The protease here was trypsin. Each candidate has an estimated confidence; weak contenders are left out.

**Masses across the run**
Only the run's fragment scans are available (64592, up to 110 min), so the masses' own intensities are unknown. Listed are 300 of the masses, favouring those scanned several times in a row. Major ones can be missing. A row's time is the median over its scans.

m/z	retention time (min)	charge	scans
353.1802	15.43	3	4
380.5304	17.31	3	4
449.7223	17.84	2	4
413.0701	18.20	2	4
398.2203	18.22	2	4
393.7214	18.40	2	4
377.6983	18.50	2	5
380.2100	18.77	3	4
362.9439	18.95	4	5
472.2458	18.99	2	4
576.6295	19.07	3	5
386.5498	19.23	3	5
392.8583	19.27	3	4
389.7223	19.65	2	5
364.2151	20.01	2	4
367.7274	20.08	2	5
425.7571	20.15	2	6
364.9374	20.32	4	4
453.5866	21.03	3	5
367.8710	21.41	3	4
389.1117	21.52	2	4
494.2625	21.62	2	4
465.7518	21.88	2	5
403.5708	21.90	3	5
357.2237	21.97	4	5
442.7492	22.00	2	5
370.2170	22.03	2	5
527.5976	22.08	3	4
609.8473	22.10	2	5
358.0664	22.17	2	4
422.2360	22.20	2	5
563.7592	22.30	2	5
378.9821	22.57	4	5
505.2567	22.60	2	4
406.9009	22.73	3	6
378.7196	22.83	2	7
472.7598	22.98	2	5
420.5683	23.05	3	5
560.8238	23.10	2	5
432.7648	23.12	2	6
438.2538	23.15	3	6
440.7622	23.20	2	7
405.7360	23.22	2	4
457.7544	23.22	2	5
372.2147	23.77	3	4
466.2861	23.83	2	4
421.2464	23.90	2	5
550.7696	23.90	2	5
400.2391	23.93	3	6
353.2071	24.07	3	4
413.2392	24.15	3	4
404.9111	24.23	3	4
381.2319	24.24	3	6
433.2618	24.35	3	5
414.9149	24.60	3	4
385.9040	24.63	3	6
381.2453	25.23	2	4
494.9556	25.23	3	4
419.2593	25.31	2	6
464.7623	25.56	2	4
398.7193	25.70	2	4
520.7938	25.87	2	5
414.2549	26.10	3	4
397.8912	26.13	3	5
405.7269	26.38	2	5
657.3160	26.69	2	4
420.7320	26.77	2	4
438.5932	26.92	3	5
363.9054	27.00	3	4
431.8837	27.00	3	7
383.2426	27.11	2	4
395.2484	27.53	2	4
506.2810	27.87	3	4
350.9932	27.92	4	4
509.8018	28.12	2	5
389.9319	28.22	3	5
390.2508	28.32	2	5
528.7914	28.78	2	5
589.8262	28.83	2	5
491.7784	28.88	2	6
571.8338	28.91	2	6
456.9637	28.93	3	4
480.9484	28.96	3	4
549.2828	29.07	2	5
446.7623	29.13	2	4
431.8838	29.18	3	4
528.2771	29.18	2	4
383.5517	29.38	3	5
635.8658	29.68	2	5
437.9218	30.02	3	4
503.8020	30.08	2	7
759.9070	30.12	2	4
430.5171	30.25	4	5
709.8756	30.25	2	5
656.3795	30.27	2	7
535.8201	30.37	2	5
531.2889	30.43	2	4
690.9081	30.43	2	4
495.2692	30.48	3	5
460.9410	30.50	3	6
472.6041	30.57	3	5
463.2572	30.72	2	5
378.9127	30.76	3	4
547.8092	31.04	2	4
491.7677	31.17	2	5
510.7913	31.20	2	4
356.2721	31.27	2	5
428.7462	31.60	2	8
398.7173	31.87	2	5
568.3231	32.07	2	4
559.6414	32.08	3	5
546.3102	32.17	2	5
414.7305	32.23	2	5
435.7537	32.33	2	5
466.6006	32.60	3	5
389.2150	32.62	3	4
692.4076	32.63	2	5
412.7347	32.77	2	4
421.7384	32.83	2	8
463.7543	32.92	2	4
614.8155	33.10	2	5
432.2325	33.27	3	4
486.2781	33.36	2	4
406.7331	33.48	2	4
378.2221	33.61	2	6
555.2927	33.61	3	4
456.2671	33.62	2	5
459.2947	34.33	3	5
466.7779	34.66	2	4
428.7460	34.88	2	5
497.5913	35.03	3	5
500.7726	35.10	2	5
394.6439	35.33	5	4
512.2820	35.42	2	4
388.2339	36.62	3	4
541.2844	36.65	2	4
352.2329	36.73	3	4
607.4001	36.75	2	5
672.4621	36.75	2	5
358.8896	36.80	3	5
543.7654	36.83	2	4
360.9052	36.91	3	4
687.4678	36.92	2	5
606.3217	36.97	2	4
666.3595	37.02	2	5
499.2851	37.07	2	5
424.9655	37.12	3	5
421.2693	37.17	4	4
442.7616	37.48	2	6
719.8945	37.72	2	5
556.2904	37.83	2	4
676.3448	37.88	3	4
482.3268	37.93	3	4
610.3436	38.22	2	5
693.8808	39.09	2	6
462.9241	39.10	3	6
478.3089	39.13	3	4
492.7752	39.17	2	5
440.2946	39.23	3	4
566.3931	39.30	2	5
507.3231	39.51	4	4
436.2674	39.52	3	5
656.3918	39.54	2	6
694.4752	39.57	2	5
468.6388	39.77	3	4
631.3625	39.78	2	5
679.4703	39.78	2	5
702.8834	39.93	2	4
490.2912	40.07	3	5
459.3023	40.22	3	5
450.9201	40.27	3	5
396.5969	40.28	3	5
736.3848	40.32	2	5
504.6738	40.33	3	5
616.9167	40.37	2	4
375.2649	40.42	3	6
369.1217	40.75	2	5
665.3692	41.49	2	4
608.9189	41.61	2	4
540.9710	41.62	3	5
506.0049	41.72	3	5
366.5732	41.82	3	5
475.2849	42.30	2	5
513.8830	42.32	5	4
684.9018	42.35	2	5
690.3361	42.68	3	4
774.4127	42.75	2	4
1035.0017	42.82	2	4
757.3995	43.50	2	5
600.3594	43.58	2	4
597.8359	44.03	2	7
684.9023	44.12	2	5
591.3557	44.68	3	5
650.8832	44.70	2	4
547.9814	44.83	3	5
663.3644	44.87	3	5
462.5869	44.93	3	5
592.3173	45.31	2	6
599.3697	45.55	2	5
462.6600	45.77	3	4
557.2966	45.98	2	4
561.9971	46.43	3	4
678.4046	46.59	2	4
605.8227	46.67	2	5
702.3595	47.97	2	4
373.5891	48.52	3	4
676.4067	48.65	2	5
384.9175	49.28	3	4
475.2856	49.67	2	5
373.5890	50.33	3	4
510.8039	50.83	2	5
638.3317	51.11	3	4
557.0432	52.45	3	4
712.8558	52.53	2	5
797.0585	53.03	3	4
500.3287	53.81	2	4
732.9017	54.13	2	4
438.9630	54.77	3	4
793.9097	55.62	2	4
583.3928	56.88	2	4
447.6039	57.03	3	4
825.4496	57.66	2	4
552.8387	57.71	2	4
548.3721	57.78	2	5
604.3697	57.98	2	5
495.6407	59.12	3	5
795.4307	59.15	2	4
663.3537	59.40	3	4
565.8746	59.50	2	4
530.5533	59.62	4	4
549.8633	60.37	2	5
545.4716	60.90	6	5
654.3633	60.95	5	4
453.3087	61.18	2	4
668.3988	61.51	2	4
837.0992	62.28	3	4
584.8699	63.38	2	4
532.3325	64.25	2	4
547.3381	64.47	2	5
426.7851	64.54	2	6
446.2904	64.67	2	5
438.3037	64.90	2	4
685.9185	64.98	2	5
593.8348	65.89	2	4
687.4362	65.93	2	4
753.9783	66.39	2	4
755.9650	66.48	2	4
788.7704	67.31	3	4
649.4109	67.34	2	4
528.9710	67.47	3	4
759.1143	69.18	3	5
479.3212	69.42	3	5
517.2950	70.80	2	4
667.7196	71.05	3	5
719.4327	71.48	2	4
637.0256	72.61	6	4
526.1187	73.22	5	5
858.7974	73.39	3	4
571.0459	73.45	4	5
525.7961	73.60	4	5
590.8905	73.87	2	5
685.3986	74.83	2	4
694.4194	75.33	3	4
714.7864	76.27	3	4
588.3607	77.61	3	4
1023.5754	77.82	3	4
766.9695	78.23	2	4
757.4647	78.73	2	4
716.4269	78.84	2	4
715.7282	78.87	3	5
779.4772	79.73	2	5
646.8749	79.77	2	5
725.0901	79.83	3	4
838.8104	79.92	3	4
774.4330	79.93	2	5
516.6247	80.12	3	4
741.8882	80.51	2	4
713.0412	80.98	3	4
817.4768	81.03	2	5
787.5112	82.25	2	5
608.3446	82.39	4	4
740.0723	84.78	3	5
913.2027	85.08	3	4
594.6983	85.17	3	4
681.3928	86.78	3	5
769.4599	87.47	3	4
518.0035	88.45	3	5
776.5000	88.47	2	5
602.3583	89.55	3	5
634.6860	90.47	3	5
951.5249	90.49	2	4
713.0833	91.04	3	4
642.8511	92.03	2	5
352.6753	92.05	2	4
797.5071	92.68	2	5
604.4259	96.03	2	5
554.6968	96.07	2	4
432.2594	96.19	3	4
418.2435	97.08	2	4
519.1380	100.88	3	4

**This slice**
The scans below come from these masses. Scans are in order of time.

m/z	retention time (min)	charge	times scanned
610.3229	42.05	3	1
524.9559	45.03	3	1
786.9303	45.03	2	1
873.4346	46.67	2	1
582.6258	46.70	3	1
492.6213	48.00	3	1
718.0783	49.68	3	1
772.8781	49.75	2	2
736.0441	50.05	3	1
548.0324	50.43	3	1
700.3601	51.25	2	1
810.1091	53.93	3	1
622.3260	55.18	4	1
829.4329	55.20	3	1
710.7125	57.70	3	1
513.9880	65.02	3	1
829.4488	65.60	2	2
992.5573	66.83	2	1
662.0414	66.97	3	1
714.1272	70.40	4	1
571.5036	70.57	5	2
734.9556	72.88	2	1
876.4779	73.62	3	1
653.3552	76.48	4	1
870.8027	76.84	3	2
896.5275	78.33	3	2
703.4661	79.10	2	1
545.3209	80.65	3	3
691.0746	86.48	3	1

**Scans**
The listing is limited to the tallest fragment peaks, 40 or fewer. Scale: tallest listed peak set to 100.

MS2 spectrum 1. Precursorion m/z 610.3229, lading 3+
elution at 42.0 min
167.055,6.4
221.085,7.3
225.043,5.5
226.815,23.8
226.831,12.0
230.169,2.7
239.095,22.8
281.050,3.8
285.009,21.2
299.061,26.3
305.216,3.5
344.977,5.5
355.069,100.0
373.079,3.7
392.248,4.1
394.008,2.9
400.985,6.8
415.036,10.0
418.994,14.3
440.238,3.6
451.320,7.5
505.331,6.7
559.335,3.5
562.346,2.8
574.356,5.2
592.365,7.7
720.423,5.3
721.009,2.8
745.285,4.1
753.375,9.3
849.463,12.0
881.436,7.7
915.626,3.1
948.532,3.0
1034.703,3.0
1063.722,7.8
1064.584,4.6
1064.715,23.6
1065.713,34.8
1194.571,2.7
Identified fragments:
- whole tag, 305.216
- b1, 392.248
- y3, 440.238
- b2, 505.331
- b3-H2O, 574.356
- b3, 592.365
- b4, 720.423
- y6, 753.375
- b5, 849.463
- y7, 881.436
- b6, 948.532
Proposed peptide: (tmtpro)-SLSQEVQNAQHQR
Posterior probability: 90%

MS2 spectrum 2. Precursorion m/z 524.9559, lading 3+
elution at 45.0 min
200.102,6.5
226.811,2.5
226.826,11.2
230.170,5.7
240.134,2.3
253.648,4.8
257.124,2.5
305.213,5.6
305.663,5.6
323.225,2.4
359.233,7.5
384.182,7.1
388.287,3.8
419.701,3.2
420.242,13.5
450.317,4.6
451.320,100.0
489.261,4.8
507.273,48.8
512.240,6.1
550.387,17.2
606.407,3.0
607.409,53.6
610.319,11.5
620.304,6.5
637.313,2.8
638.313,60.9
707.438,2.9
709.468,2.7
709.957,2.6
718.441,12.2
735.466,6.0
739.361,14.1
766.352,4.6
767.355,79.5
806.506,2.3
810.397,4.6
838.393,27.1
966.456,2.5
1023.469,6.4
Identified fragments:
- int. AQ, 200.102
- int. AQG, 257.124
- whole tag, 305.213
- b1, 420.242
- y1, 451.320
- b2-H2O, 489.261
- b2, 507.273
- y2, 550.387
- y3, 607.409
- a3, 610.319
- b3-H2O, 620.304
- b3, 638.313
- y4-NH3, 718.441
- y4, 735.466
- a4, 739.361
- b4, 767.355
- y5, 806.506
- a5, 810.397
- b5, 838.393
- b6, 966.456
- b7, 1023.469
Proposed peptide: (tmtpro)-DSMEAQGVK(tmtpro)
Posterior probability: 99%

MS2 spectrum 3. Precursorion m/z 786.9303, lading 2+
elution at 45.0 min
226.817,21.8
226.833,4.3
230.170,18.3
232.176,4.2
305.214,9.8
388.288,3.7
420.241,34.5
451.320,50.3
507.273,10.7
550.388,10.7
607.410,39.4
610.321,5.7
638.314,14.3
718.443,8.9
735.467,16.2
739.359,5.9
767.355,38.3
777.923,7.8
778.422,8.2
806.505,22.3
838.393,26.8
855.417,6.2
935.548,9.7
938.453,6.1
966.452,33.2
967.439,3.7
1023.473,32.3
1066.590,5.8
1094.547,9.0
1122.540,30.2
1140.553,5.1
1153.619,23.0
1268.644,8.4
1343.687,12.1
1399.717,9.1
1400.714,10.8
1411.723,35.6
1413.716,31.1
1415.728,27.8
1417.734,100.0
Same neutral mass as scan 2, in a different charge state and at about the same time. Shared peaks include that scan's b5, b6, b7, y1, y2, y3, y4 and y5.
Identified fragments:
- whole tag, 305.214
- b1, 420.241
- y1, 451.320
- b2, 507.273
- y2, 550.388
- y3, 607.410
- a3, 610.321
- b3, 638.314
- y4-NH3, 718.443
- y4, 735.467
- a4, 739.359
- b4, 767.355
- parent-H2O++, 777.923
- parent-NH3++, 778.422
- y5, 806.505
- b5, 838.393
- y6, 935.548
- a6, 938.453
- b6, 966.452
- b7, 1023.473
- y7, 1066.590
- a8, 1094.547
- b8, 1122.540
- y8, 1153.619
Proposed peptide: (tmtpro)-DSMEAQGVK(tmtpro)
Posterior probability: 99%

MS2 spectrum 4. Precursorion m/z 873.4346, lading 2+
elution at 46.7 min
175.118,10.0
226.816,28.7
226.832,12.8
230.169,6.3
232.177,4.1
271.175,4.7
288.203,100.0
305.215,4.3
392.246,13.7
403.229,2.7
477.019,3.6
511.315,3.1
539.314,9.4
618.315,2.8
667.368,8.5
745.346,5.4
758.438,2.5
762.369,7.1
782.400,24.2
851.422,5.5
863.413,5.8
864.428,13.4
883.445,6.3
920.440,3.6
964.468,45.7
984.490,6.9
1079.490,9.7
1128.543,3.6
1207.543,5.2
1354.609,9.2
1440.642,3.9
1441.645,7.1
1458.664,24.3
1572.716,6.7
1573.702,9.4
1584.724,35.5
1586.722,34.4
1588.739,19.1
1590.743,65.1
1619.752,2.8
Identified fragments:
- y1, 175.118
- y2-NH3, 271.175
- y2, 288.203
- whole tag, 305.215
- b1, 392.246
- y3, 403.229
- a2, 511.315
- b2, 539.314
- y6, 618.315
- b3, 667.368
- y8-NH3, 745.346
- y8, 762.369
- b4, 782.400
- y9, 863.413
- parent-H2O++, 864.428
- b5, 883.445
- y10, 964.468
- b6, 984.490
- y11, 1079.490
- b8, 1128.543
- y12, 1207.543
- y13, 1354.609
- b12-H2O, 1440.642
- b12-NH3, 1441.645
- b12, 1458.664
Proposed peptide: (tmtpro)-SFQDTTGSGTGDLR
Posterior probability: 99%

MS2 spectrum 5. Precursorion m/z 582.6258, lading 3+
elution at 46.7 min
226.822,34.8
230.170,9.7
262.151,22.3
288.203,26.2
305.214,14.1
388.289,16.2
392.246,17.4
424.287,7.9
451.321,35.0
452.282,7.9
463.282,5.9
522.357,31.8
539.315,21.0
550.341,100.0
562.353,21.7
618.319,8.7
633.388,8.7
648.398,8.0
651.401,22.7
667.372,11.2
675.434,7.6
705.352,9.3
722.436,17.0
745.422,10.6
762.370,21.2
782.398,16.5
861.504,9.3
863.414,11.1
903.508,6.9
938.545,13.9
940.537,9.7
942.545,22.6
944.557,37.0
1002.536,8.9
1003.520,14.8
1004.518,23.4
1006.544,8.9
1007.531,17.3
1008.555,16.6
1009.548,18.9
Same neutral mass as scan 4, at another charge and at about the same time. Recurring here: that scan's b1, b2, b3, b4, y2, y6, y8 and y9.
Identified fragments:
- y2, 288.203
- whole tag, 305.214
- b1, 392.246
- b2, 539.315
- y6, 618.319
- b3, 667.372
- y7, 705.352
- y8, 762.370
- b4, 782.398
- y9, 863.414
Proposed peptide: (tmtpro)-SFQDTTGSGTGDLR
Posterior probability: 99%

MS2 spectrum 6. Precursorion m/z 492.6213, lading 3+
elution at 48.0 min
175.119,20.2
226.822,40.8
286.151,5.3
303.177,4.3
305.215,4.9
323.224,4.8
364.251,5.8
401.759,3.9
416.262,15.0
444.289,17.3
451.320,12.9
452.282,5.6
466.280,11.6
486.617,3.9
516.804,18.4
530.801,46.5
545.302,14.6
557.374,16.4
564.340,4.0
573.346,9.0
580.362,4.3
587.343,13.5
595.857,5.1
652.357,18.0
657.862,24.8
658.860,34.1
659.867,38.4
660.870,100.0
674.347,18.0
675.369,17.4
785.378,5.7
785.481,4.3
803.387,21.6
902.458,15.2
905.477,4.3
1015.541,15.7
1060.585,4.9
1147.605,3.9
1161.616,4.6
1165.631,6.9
Identified fragments:
- y1, 175.119
- y2-NH3, 286.151
- y2, 303.177
- whole tag, 305.215
- b4++, 401.759
- y3, 416.262
- b5++, 466.280
- parent-H2O+++, 486.617
- b6++, 530.801
- y4, 545.302
- b2-NH3, 557.374
- b7++, 587.343
- y5, 674.347
- y6-H2O, 785.378
- b4-NH3, 785.481
- y6, 803.387
- y7, 902.458
- y8, 1015.541
- b6, 1060.585
Proposed peptide: (tmtpro)-RIVEEELQR
Posterior probability: 99%

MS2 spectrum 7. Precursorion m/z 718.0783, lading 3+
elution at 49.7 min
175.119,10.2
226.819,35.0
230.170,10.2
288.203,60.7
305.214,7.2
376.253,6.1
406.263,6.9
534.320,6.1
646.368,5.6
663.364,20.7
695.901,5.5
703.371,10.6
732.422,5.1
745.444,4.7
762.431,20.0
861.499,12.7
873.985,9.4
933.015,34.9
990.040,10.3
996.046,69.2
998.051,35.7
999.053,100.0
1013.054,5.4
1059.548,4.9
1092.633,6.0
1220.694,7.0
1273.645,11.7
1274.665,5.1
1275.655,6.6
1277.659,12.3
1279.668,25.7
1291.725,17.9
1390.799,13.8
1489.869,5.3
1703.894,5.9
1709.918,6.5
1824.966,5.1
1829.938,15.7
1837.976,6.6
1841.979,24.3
Identified fragments:
- y1, 175.119
- y2, 288.203
- whole tag, 305.214
- b1, 406.263
- b2, 534.320
- y8++, 646.368
- b3, 663.364
- y9++, 695.901
- b4, 762.431
- b5, 861.499
- y12++, 873.985
- b11++, 933.015
- y6, 1092.633
- y7, 1220.694
- y8, 1291.725
- y9, 1390.799
- y10, 1489.869
Proposed peptide: (tmtpro)-TQEVVAQEQK(tmtpro)DLR
Posterior probability: 99%

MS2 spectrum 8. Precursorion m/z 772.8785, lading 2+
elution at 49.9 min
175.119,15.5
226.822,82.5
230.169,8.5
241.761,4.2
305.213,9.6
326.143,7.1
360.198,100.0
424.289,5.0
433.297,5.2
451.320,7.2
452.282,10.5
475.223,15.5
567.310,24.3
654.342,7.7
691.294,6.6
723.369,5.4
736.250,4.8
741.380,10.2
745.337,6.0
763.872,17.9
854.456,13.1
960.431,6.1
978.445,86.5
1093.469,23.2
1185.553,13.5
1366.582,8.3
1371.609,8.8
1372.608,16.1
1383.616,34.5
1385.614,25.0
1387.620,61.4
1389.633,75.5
Identified fragments: none
Proposed peptide: unidentified

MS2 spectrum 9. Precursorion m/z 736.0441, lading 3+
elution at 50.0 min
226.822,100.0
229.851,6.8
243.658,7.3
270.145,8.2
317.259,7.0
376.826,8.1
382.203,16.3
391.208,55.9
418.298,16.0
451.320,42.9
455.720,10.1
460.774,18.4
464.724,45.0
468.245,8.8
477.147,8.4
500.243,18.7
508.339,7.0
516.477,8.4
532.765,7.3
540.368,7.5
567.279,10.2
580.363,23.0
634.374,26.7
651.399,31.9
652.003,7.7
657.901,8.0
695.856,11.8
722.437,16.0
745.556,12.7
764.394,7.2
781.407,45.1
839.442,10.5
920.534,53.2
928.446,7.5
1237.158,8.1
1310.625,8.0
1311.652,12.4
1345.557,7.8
Identified fragments:
- int. APT, 270.145
- b1, 418.298
- y1, 451.320
- y6++, 460.774
- y2, 580.363
- b3, 634.374
- y3, 651.399
- y4, 722.437
- b4, 781.407
- y6, 920.534
- b5, 928.446
Proposed peptide: (tmtpro)-ITDM(ox)M(ox)AESAPTAAEK(tmtpro)
Posterior probability: 99%

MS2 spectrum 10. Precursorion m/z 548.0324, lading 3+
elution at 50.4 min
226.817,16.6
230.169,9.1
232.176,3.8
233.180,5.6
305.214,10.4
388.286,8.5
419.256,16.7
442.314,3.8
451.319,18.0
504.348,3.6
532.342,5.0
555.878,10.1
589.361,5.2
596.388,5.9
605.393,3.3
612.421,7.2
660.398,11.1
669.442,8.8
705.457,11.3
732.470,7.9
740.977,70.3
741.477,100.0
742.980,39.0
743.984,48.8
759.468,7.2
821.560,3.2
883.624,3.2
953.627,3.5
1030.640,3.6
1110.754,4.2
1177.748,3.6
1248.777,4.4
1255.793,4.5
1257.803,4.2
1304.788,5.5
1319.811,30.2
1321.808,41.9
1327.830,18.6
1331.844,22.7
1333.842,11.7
Identified fragments:
- whole tag, 305.214
- b1, 419.256
- y2++, 442.314
- y1, 451.319
- a2, 504.348
- b2, 532.342
- y5++, 555.878
- b3, 589.361
- b6++, 596.388
- y6++, 612.421
- b4, 660.398
- b5, 759.468
- y2, 883.624
- y5, 1110.754
Proposed peptide: (tmtpro)-NLGAVK(tmtpro)K(tmtpro)
Posterior probability: 98%

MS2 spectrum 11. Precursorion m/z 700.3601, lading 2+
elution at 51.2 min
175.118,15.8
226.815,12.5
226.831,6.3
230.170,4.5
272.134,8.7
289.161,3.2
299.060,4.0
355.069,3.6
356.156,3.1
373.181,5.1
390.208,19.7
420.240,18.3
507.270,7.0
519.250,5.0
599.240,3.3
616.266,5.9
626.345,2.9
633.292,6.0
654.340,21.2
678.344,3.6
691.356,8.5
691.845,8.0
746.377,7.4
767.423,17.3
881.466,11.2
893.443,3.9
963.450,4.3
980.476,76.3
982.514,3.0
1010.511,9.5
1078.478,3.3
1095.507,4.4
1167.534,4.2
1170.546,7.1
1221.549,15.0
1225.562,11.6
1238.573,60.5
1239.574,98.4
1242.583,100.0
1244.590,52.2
Identified fragments:
- y1, 175.118
- y2-NH3, 272.134
- y2, 289.161
- y3-NH3, 373.181
- y3, 390.208
- b1, 420.240
- b2, 507.270
- y4, 519.250
- y5-NH3, 616.266
- a3, 626.345
- y5, 633.292
- b3, 654.340
- parent-H2O++, 691.356
- parent-NH3++, 691.845
- y6, 746.377
- b4, 767.423
- b5, 881.466
- y7, 893.443
- y8-NH3, 963.450
- y8, 980.476
- a6, 982.514
- b6, 1010.511
Proposed peptide: (tmtpro)-DSFLNETNR
Posterior probability: 99%

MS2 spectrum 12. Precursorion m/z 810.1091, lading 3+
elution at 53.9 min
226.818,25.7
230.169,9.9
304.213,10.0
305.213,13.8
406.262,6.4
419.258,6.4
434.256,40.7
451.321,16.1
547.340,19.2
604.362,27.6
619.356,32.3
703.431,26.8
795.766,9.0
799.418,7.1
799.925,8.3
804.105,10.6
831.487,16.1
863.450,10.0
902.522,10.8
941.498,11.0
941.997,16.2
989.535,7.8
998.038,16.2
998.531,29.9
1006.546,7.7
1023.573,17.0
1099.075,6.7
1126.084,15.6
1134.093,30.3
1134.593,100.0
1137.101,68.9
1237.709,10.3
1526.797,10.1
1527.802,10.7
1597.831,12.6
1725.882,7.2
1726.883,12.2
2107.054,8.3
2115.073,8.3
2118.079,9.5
Identified fragments:
- y2++, 304.213
- whole tag, 305.213
- a1, 406.262
- y4++, 419.258
- b1, 434.256
- y1, 451.321
- b2, 547.340
- b3, 604.362
- y8++, 619.356
- b4, 703.431
- y12++, 799.418
- y12++ M+1, 799.925
- parent-H2O+++, 804.105
- b5, 831.487
- y13++, 863.450
- b6, 902.522
- y15++, 941.498
- y15++ M+1, 941.997
- y16++, 998.038
- y16++ M+1, 998.531
- y6-NH3, 1006.546
- y6, 1023.573
- y8, 1237.709
- y11, 1526.797
- y11 M+1, 1527.802
- y12, 1597.831
- y13, 1725.882
- y13 M+1, 1726.883
Proposed peptide: (tmtpro)-ELGVQASSDTIGETERK(tmtpro)
Posterior probability: 99%

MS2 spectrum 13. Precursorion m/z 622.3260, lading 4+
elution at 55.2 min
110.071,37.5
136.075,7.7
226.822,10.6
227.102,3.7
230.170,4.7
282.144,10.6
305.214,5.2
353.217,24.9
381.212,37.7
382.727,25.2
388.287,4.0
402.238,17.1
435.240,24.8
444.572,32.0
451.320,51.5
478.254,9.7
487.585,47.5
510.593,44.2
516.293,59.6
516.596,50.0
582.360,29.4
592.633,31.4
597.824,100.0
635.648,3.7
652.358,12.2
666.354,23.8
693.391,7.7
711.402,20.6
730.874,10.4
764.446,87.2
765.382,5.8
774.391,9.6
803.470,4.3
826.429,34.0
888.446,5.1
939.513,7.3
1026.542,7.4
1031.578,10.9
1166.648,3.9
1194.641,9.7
Identified fragments:
- imm H, 110.071
- imm Y, 136.075
- whole tag, 305.214
- b4++, 402.238
- b8+++, 444.572
- y1, 451.320
- b9+++, 487.585
- b6++, 516.293
- b10+++, 516.596
- y2, 582.360
- b12+++, 592.633
- b7++, 597.824
- b13+++, 635.648
- b8++, 666.354
- y3-H2O, 693.391
- y3, 711.402
- b9++, 730.874
- b10-H2O++, 765.382
- b10++, 774.391
- b4, 803.470
- y4, 826.429
- b12++, 888.446
- y5, 939.513
- y6, 1026.542
- b6, 1031.578
- a7, 1166.648
- b7, 1194.641
Proposed peptide: (tmtpro)-RLNDVEYHESIDEMK(tmtpro)
Posterior probability: 99%

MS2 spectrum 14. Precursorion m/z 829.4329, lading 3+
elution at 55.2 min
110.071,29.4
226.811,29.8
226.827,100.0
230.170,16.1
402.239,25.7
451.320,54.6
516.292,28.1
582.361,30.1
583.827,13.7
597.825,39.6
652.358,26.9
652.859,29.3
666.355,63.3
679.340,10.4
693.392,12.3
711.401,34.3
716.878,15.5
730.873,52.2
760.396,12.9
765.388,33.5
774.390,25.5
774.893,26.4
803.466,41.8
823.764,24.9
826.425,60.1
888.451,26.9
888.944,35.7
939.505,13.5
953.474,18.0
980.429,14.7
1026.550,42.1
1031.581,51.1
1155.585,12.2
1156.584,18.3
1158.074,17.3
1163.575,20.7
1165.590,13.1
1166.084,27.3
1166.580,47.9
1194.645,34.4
Same neutral mass as scan 13, in a different charge state and at about the same time. Recurring here: scan 13's b10++, b12++, y1, y2, y3, y4, y5 and y6.
Identified fragments:
- imm H, 110.071
- b4++, 402.239
- y1, 451.320
- b6++, 516.292
- y2, 582.361
- b7++, 597.825
- b8++, 666.355
- y3-H2O, 693.392
- y3, 711.401
- b9++, 730.873
- b10-H2O++, 765.388
- b10++, 774.390
- b10++ M+1, 774.893
- b4, 803.466
- parent-NH3+++, 823.764
- y4, 826.425
- b12++, 888.451
- y5, 939.505
- y6, 1026.550
- b6, 1031.581
- y7, 1155.585
- b7, 1194.645
Proposed peptide: (tmtpro)-RLNDVEYHESIDEMK(tmtpro)
Posterior probability: 99%

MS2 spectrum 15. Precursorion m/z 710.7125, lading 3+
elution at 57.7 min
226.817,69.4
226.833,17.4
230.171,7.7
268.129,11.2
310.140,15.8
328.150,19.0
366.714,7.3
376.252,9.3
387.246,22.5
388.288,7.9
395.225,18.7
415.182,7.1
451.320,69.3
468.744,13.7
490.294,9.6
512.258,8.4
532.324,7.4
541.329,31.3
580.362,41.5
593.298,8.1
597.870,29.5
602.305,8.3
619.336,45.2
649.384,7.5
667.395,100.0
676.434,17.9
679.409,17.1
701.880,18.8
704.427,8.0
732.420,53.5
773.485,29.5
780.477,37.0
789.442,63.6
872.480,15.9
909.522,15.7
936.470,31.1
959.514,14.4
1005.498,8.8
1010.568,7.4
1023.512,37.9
Identified fragments:
- int. PTE-H2O, 310.140
- int. PTE, 328.150
- b1, 376.252
- int. SPTE, 415.182
- y1, 451.320
- b2, 490.294
- y2, 580.362
- b3-NH3, 602.305
- b3, 619.336
- y3-H2O, 649.384
- y3, 667.395
- a4, 704.427
- b4, 732.420
- y4, 780.477
- b5, 789.442
- b6-CH4SO, 872.480
- y5, 909.522
- b6, 936.470
- b7-CH4SO, 959.514
- b7-H2O, 1005.498
- y6, 1010.568
- b7, 1023.512
Proposed peptide: (tmtpro)-ANELGM(ox)SPTELSEK(tmtpro)
Posterior probability: 99%

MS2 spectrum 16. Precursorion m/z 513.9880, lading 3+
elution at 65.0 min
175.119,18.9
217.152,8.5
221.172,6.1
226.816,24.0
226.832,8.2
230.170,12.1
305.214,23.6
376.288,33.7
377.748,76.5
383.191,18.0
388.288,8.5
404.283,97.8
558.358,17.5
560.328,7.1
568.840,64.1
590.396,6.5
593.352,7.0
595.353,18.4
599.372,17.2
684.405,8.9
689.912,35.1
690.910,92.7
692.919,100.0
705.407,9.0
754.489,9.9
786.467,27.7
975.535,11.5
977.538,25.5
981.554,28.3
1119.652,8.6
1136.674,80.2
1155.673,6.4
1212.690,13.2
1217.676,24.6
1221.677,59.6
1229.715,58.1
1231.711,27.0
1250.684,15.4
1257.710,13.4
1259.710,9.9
Identified fragments:
- y1, 175.119
- whole tag, 305.214
- a1, 376.288
- y3++, 377.748
- int. PGLD, 383.191
- b1, 404.283
- b3, 558.358
- y7-NH3++, 560.328
- y7++, 568.840
- y2-NH3, 590.396
- y3, 754.489
- b5, 786.467
- y7-NH3, 1119.652
- y7, 1136.674
Proposed peptide: (tmtpro)-VPGLDFK(tmtpro)R
Posterior probability: 85%

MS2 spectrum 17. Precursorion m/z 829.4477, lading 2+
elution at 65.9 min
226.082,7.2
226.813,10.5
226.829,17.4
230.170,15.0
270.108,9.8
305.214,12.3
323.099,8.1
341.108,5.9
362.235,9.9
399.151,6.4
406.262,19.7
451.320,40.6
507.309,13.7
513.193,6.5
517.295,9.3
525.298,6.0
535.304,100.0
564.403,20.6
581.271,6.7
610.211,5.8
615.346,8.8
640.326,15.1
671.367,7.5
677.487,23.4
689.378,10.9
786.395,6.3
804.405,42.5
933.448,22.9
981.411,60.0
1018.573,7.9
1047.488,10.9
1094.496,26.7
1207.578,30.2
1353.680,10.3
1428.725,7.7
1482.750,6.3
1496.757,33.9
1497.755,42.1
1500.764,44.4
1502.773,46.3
Identified fragments:
- whole tag, 305.214
- b1, 362.235
- y1, 451.320
- b2, 525.298
- y2, 564.403
- b3, 640.326
- y3, 677.487
- b6, 981.411
- y6, 1018.573
- b7, 1094.496
- b8, 1207.578
Proposed peptide: (tmtpro)-GYDD(-h2o)EDILK(tmtpro)
Posterior probability: 40%
Alternative assignments: (tmtpro)-GYDDED(-h2o)ILK(tmtpro) (confidence 30%); (tmtpro)-GYDDE(-h2o)DILK(tmtpro) (confidence 15%)
Positional isomers that this scan does not fully resolve.

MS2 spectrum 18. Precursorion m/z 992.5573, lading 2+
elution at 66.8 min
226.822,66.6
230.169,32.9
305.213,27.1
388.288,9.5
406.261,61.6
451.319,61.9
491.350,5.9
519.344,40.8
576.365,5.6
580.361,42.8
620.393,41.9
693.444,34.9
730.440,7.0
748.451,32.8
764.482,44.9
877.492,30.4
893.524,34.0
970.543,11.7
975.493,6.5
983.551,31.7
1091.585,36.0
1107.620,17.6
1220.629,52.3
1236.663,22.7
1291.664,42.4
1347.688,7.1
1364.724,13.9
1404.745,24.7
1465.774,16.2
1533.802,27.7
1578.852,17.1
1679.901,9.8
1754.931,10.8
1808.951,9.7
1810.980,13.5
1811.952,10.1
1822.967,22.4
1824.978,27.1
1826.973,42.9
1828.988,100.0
Identified fragments:
- whole tag, 305.213
- b1, 406.261
- y1, 451.319
- a2, 491.350
- b2, 519.344
- y2, 580.361
- b3, 620.393
- y3, 693.444
- b4-H2O, 730.440
- b4, 748.451
- y4, 764.482
- b5, 877.492
- y5, 893.524
- b6-NH3, 975.493
- parent-H2O++, 983.551
- b7, 1091.585
- y7, 1107.620
- b8, 1220.629
- y8, 1236.663
- b9, 1291.664
- y9-NH3, 1347.688
- y9, 1364.724
- b10, 1404.745
- y10, 1465.774
- b11, 1533.802
- y11, 1578.852
Proposed peptide: (tmtpro)-TLTQEDVEALEK(tmtpro)
Posterior probability: 99%

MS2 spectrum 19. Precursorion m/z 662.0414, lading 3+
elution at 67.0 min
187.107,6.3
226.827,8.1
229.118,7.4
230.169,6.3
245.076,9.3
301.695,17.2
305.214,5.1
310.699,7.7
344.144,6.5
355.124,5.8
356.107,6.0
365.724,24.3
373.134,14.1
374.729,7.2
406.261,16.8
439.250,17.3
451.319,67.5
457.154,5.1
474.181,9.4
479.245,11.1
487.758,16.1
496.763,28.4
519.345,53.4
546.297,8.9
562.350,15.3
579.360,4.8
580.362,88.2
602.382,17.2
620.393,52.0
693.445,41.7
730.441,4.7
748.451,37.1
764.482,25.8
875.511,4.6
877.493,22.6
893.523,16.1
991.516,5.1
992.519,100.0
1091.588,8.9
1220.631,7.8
The same neutral mass as scan 18, in a different charge state and at about the same time. Shared peaks include scan 18's b5, b7, b8, y1, y2, y3, y4 and y5.
Identified fragments:
- int. VE, 229.118
- int. ED, 245.076
- whole tag, 305.214
- int. EDV, 344.144
- int. QED-H2O, 355.124
- int. QED, 373.134
- b1, 406.261
- y1, 451.319
- int. TQED, 474.181
- b2, 519.345
- y2-H2O, 562.350
- y2, 580.362
- b3-H2O, 602.382
- b3, 620.393
- y3, 693.445
- b4-H2O, 730.441
- b4, 748.451
- y4, 764.482
- y5-H2O, 875.511
- b5, 877.493
- y5, 893.523
- b6, 992.519
- b7, 1091.588
- b8, 1220.631
Proposed peptide: (tmtpro)-TLTQEDVEALEK(tmtpro)
Posterior probability: 99%

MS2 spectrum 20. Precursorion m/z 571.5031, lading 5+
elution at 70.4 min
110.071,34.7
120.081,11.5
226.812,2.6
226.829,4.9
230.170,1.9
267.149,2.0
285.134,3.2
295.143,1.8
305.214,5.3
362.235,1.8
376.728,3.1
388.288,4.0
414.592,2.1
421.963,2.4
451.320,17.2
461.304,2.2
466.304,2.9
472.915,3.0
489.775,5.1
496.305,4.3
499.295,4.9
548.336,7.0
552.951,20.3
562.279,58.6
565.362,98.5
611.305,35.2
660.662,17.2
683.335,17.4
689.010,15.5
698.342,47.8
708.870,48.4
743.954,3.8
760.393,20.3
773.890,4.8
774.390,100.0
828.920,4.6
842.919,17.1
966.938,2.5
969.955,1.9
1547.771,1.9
Identified fragments:
- imm H, 110.071
- imm F, 120.081
- int. FF-CO, 267.149
- int. HF, 285.134
- int. FF, 295.143
- whole tag, 305.214
- b1, 362.235
- b4++, 376.728
- y1, 451.320
- b10+++, 472.915
- b6++, 489.775
- b2, 499.295
- y2-NH3, 548.336
- b12+++, 562.279
- y2, 565.362
- b13+++, 611.305
- b15+++, 698.342
- b10++, 708.870
- b11++, 774.390
- b12++, 842.919
- b11, 1547.771
Proposed peptide: (tmtpro)-GHPRPEYFAGMHFFNPVNK(tmtpro)
Posterior probability: 98%

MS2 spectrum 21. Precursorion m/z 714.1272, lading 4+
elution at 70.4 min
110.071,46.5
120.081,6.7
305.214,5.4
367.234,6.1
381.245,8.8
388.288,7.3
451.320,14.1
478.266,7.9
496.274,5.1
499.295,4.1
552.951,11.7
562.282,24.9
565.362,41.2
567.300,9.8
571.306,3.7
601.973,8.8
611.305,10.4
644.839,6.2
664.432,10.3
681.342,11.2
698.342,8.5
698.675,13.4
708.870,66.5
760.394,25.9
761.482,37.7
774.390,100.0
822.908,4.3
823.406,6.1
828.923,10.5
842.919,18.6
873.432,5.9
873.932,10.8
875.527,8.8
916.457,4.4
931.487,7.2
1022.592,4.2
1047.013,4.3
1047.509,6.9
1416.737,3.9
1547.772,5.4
The same neutral mass as scan 20, at another charge and at about the same time. Shared peaks include scan 20's b11, b11++, b12++, b12+++, b13+++, b15+++, y1 and y2.
Identified fragments:
- imm H, 110.071
- imm F, 120.081
- whole tag, 305.214
- y4++, 381.245
- y1, 451.320
- b2, 499.295
- b12+++, 562.282
- y2, 565.362
- b7++, 571.306
- b13+++, 611.305
- b8++, 644.839
- y3, 664.432
- b15+++, 698.342
- b15+++ M+1, 698.675
- b10++, 708.870
- y4, 761.482
- b11++, 774.390
- b12++, 842.919
- y5, 875.527
- b13++, 916.457
- y6, 1022.592
- b15++, 1047.013
- b15++ M+1, 1047.509
- b10, 1416.737
- b11, 1547.772
Proposed peptide: (tmtpro)-GHPRPEYFAGMHFFNPVNK(tmtpro)
Posterior probability: 99%

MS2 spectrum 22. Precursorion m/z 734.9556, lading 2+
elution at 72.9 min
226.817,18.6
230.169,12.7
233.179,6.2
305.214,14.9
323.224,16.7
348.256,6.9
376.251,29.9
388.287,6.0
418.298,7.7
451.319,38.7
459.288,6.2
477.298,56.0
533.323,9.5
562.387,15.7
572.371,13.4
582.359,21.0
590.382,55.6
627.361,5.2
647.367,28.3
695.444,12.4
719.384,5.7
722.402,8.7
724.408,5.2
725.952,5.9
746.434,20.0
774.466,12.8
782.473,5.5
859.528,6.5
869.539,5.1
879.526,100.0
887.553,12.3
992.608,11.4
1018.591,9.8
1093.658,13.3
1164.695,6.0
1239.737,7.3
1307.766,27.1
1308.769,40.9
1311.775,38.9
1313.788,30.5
Identified fragments:
- whole tag, 305.214
- a1, 348.256
- b1, 376.251
- y1, 451.319
- b2-H2O, 459.288
- b2, 477.298
- a3, 562.387
- b3-H2O, 572.371
- y2, 582.359
- b3, 590.382
- y3, 695.444
- parent-H2O++, 725.952
- b5, 774.466
- y4, 782.473
- b6-H2O, 869.539
- y5, 879.526
- b6, 887.553
- y6, 992.608
- b7, 1018.591
- y7, 1093.658
Proposed peptide: (tmtpro)-ATLPSLMK(tmtpro)
Posterior probability: 99%

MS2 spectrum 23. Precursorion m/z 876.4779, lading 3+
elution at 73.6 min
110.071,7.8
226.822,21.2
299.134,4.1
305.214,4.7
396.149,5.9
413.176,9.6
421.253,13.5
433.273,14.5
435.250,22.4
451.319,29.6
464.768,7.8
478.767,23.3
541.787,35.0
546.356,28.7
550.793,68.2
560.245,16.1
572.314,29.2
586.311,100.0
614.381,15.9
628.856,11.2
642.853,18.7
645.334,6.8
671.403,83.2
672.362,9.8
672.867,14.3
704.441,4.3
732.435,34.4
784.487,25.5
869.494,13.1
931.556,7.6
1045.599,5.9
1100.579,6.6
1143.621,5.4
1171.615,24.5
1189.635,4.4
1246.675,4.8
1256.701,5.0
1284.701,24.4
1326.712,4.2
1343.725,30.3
Identified fragments:
- imm H, 110.071
- int. PGGS, 299.134
- whole tag, 305.214
- int. PGGSN, 413.176
- b1, 433.273
- b4++, 435.250
- y1, 451.319
- b5++, 478.767
- b7-H2O++, 541.787
- b2, 546.356
- b7++, 550.793
- int. PGGSNF, 560.245
- b8++, 586.311
- y2, 614.381
- b9++, 642.853
- y3, 671.403
- y10++, 672.362
- y10++ M+1, 672.867
- a3, 704.441
- b3, 732.435
- y4, 784.487
- b4, 869.494
- y5, 931.556
- y6, 1045.599
- b7, 1100.579
- a8, 1143.621
- b8, 1171.615
- y9, 1246.675
- a9, 1256.701
- b9, 1284.701
- y10, 1343.725
Proposed peptide: (tmtpro)-QIWHSSGAIPGGSNFIGYK(tmtpro)
Posterior probability: 99%

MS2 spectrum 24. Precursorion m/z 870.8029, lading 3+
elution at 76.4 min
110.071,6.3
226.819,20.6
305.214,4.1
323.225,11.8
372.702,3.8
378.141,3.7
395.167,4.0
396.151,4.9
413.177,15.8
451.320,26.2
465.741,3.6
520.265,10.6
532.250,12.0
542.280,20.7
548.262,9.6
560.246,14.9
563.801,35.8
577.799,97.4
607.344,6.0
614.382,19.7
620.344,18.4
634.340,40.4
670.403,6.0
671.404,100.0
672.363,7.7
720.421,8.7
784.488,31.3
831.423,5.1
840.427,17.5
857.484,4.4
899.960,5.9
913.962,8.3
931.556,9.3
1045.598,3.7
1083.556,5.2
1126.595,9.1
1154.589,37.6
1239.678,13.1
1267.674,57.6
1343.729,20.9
Compared with scan 23, this peptide measures about 17.03 Da lighter. The peaks in common include scan 23's y1, y2, y3, y4, y5, y6, y10 and y10++. Shifted by that mass, divided by the ion's charge: that scan's b7 to 1083.556, b7++ to 542.280, b8 to 1154.589, b8++ to 577.799, b9 to 1267.674.
Identified fragments:
- imm H, 110.071
- whole tag, 305.214
- int. PGGSN, 413.177
- y1, 451.320
- b7++, 542.280
- int. PGGSNF, 560.246
- b8++, 577.799
- y2, 614.382
- b9++, 634.340
- y3, 671.404
- y10++, 672.363
- y4, 784.488
- b14-H2O++, 831.423
- b14++, 840.427
- b15++, 913.962
- y5, 931.556
- y6, 1045.598
- b7, 1083.556
- a8, 1126.595
- b8, 1154.589
- a9, 1239.678
- b9, 1267.674
- y10, 1343.729
Proposed peptide: (tmtpro)-Q(-nh3)IWHSSGAIPGGSNFIGYK(tmtpro)
Posterior probability: 65%

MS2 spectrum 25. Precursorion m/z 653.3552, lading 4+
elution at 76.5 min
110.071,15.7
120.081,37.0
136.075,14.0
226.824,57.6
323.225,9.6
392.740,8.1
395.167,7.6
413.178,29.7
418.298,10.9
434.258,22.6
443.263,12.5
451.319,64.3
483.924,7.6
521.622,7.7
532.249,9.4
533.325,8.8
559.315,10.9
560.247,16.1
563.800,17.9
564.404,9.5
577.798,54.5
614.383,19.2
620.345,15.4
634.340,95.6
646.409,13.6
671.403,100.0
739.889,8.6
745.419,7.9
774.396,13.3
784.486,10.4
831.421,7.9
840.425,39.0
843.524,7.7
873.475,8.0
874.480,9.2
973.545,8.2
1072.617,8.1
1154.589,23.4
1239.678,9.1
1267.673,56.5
Identified fragments:
- imm H, 110.071
- imm F, 120.081
- imm Y, 136.075
- int. PGGSN, 413.178
- y1, 451.319
- int. PGGSNF, 560.247
- b8++, 577.798
- y2, 614.383
- b9++, 634.340
- y3, 671.403
- b12++, 739.889
- b13-H2O++, 774.396
- y4, 784.486
- b14-H2O++, 831.421
- b14++, 840.425
- b8, 1154.589
- a9, 1239.678
- b9, 1267.673
Proposed peptide: (tmtpro)-Q(-nh3)IWHSSGAIPGGSNFIGYK(tmtpro)
Posterior probability: 35%

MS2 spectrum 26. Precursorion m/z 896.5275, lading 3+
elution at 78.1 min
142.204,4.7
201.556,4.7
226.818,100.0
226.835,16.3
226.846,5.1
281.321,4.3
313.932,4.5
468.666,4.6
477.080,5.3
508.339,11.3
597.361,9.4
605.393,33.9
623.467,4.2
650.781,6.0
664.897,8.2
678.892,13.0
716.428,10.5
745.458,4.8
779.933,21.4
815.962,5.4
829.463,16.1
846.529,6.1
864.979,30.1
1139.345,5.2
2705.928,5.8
Identified fragments:
- y2, 508.339
- b6++, 597.361
- y3, 605.393
- b7++, 678.892
- y4-NH3, 716.428
- b8++, 779.933
- b9++, 829.463
- y5, 846.529
- b10++, 864.979
Proposed peptide: (tmtpro)-GK(tmtpro)GNVEYW(ox)VALIQPGK(tmtpro)
Posterior probability: 90%

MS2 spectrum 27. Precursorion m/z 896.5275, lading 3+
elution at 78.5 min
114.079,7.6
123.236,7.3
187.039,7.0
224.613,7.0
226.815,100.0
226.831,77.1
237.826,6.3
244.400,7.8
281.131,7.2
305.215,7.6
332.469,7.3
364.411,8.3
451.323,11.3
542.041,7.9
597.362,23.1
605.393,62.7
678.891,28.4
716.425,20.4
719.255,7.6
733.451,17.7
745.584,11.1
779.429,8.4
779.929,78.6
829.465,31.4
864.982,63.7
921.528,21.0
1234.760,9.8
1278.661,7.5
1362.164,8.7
Same precursor as scan 26 and at about the same time. The peaks in common include that scan's b6++, b7++, b8++, b9++, b10++ and y3.
Identified fragments:
- whole tag, 305.215
- y1, 451.323
- b6++, 597.362
- y3, 605.393
- b7++, 678.891
- y4-NH3, 716.425
- y4, 733.451
- b8++, 779.929
- b9++, 829.465
- b10++, 864.982
- b11++, 921.528
Proposed peptide: (tmtpro)-GK(tmtpro)GNVEYW(ox)VALIQPGK(tmtpro)
Posterior probability: 90%

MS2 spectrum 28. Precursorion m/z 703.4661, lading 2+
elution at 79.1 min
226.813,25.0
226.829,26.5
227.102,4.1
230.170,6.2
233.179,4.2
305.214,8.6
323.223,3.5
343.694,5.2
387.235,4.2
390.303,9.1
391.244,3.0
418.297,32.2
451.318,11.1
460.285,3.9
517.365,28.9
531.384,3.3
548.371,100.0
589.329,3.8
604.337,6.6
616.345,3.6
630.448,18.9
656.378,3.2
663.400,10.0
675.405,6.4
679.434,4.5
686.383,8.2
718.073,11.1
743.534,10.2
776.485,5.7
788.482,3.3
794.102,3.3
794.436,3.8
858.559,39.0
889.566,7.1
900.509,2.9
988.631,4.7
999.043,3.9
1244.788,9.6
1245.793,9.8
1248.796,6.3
Identified fragments:
- whole tag, 305.214
- a1, 390.303
- b1, 418.297
- y1, 451.318
- b2, 517.365
- y2, 548.371
- b3, 630.448
- y3, 663.400
- b4, 743.534
- y4, 776.485
- b5, 858.559
- y5, 889.566
- y6, 988.631
Proposed peptide: (tmtpro)-LVLIDPK(tmtpro)
Posterior probability: 99%

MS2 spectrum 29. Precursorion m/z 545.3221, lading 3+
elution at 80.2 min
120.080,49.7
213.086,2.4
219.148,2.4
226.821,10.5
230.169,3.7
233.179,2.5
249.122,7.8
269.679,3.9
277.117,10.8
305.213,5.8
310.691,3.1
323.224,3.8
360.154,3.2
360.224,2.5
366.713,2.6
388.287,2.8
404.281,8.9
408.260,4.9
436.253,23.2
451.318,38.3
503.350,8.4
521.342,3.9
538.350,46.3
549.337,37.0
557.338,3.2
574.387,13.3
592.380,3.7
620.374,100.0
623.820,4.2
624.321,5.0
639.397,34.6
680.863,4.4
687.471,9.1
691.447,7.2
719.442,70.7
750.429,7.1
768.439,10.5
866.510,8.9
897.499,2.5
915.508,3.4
Identified fragments:
- imm F, 120.080
- int. FE-CO, 249.122
- y2++, 269.679
- int. FE, 277.117
- whole tag, 305.213
- a1, 408.260
- b1, 436.253
- y1, 451.318
- a2, 521.342
- y2, 538.350
- b2, 549.337
- a3, 592.380
- b3, 620.374
- y3, 639.397
- a4, 691.447
- b4, 719.442
- y4-H2O, 750.429
- y4, 768.439
- b5, 866.510
- y5-H2O, 897.499
- y5, 915.508
Proposed peptide: (tmtpro)-MIAVFETSK(tmtpro)
Posterior probability: 99%

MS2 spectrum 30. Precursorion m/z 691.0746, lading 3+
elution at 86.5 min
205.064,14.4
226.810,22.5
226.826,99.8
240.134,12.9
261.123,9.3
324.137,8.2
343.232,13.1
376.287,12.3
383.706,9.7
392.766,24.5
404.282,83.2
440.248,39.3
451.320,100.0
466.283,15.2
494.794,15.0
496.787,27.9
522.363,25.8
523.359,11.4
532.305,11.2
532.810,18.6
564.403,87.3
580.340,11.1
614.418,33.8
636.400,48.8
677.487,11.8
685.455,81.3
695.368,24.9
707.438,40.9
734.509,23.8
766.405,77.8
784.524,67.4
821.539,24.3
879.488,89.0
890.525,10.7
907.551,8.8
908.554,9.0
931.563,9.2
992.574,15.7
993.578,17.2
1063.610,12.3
Identified fragments:
- int. M(ox)G, 205.064
- a1, 376.287
- b1, 404.282
- y1, 451.320
- y2, 564.403
- b3, 614.418
- y3, 677.487
- b4, 685.455
- y4, 734.509
- b5, 784.524
- y5, 821.539
- b6, 931.563
Proposed peptide: (tmtpro)-VPLAVM(ox)GFDSGILK(tmtpro)
Posterior probability: 99%

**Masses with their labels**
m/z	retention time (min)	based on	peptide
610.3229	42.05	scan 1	(tmtpro)-SLSQEVQNAQHQR
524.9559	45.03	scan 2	(tmtpro)-DSMEAQGVK(tmtpro)
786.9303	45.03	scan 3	(tmtpro)-DSMEAQGVK(tmtpro)
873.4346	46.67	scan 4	(tmtpro)-SFQDTTGSGTGDLR
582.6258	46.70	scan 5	(tmtpro)-SFQDTTGSGTGDLR
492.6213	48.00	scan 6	(tmtpro)-RIVEEELQR
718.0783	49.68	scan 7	(tmtpro)-TQEVVAQEQK(tmtpro)DLR
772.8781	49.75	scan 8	not assigned
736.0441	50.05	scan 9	(tmtpro)-ITDM(ox)M(ox)AESAPTAAEK(tmtpro)
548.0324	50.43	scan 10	(tmtpro)-NLGAVK(tmtpro)K(tmtpro)
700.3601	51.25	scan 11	(tmtpro)-DSFLNETNR
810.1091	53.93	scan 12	(tmtpro)-ELGVQASSDTIGETERK(tmtpro)
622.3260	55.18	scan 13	(tmtpro)-RLNDVEYHESIDEMK(tmtpro)
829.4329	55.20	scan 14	(tmtpro)-RLNDVEYHESIDEMK(tmtpro)
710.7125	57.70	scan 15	(tmtpro)-ANELGM(ox)SPTELSEK(tmtpro)
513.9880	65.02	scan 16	(tmtpro)-VPGLDFK(tmtpro)R
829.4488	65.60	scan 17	(tmtpro)-GYDD(-h2o)EDILK(tmtpro) (site uncertain)
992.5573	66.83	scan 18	(tmtpro)-TLTQEDVEALEK(tmtpro)
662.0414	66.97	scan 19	(tmtpro)-TLTQEDVEALEK(tmtpro)
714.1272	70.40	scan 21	(tmtpro)-GHPRPEYFAGMHFFNPVNK(tmtpro)
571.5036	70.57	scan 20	(tmtpro)-GHPRPEYFAGMHFFNPVNK(tmtpro)
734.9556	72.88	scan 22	(tmtpro)-ATLPSLMK(tmtpro)
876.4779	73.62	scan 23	(tmtpro)-QIWHSSGAIPGGSNFIGYK(tmtpro)
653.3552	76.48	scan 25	(tmtpro)-Q(-nh3)IWHSSGAIPGGSNFIGYK(tmtpro) (only a guess)
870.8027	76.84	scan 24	(tmtpro)-Q(-nh3)IWHSSGAIPGGSNFIGYK(tmtpro) (uncertain)
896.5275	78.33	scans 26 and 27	(tmtpro)-GK(tmtpro)GNVEYW(ox)VALIQPGK(tmtpro)
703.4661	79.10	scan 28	(tmtpro)-LVLIDPK(tmtpro)
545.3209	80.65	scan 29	(tmtpro)-MIAVFETSK(tmtpro)
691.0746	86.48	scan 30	(tmtpro)-VPLAVM(ox)GFDSGILK(tmtpro)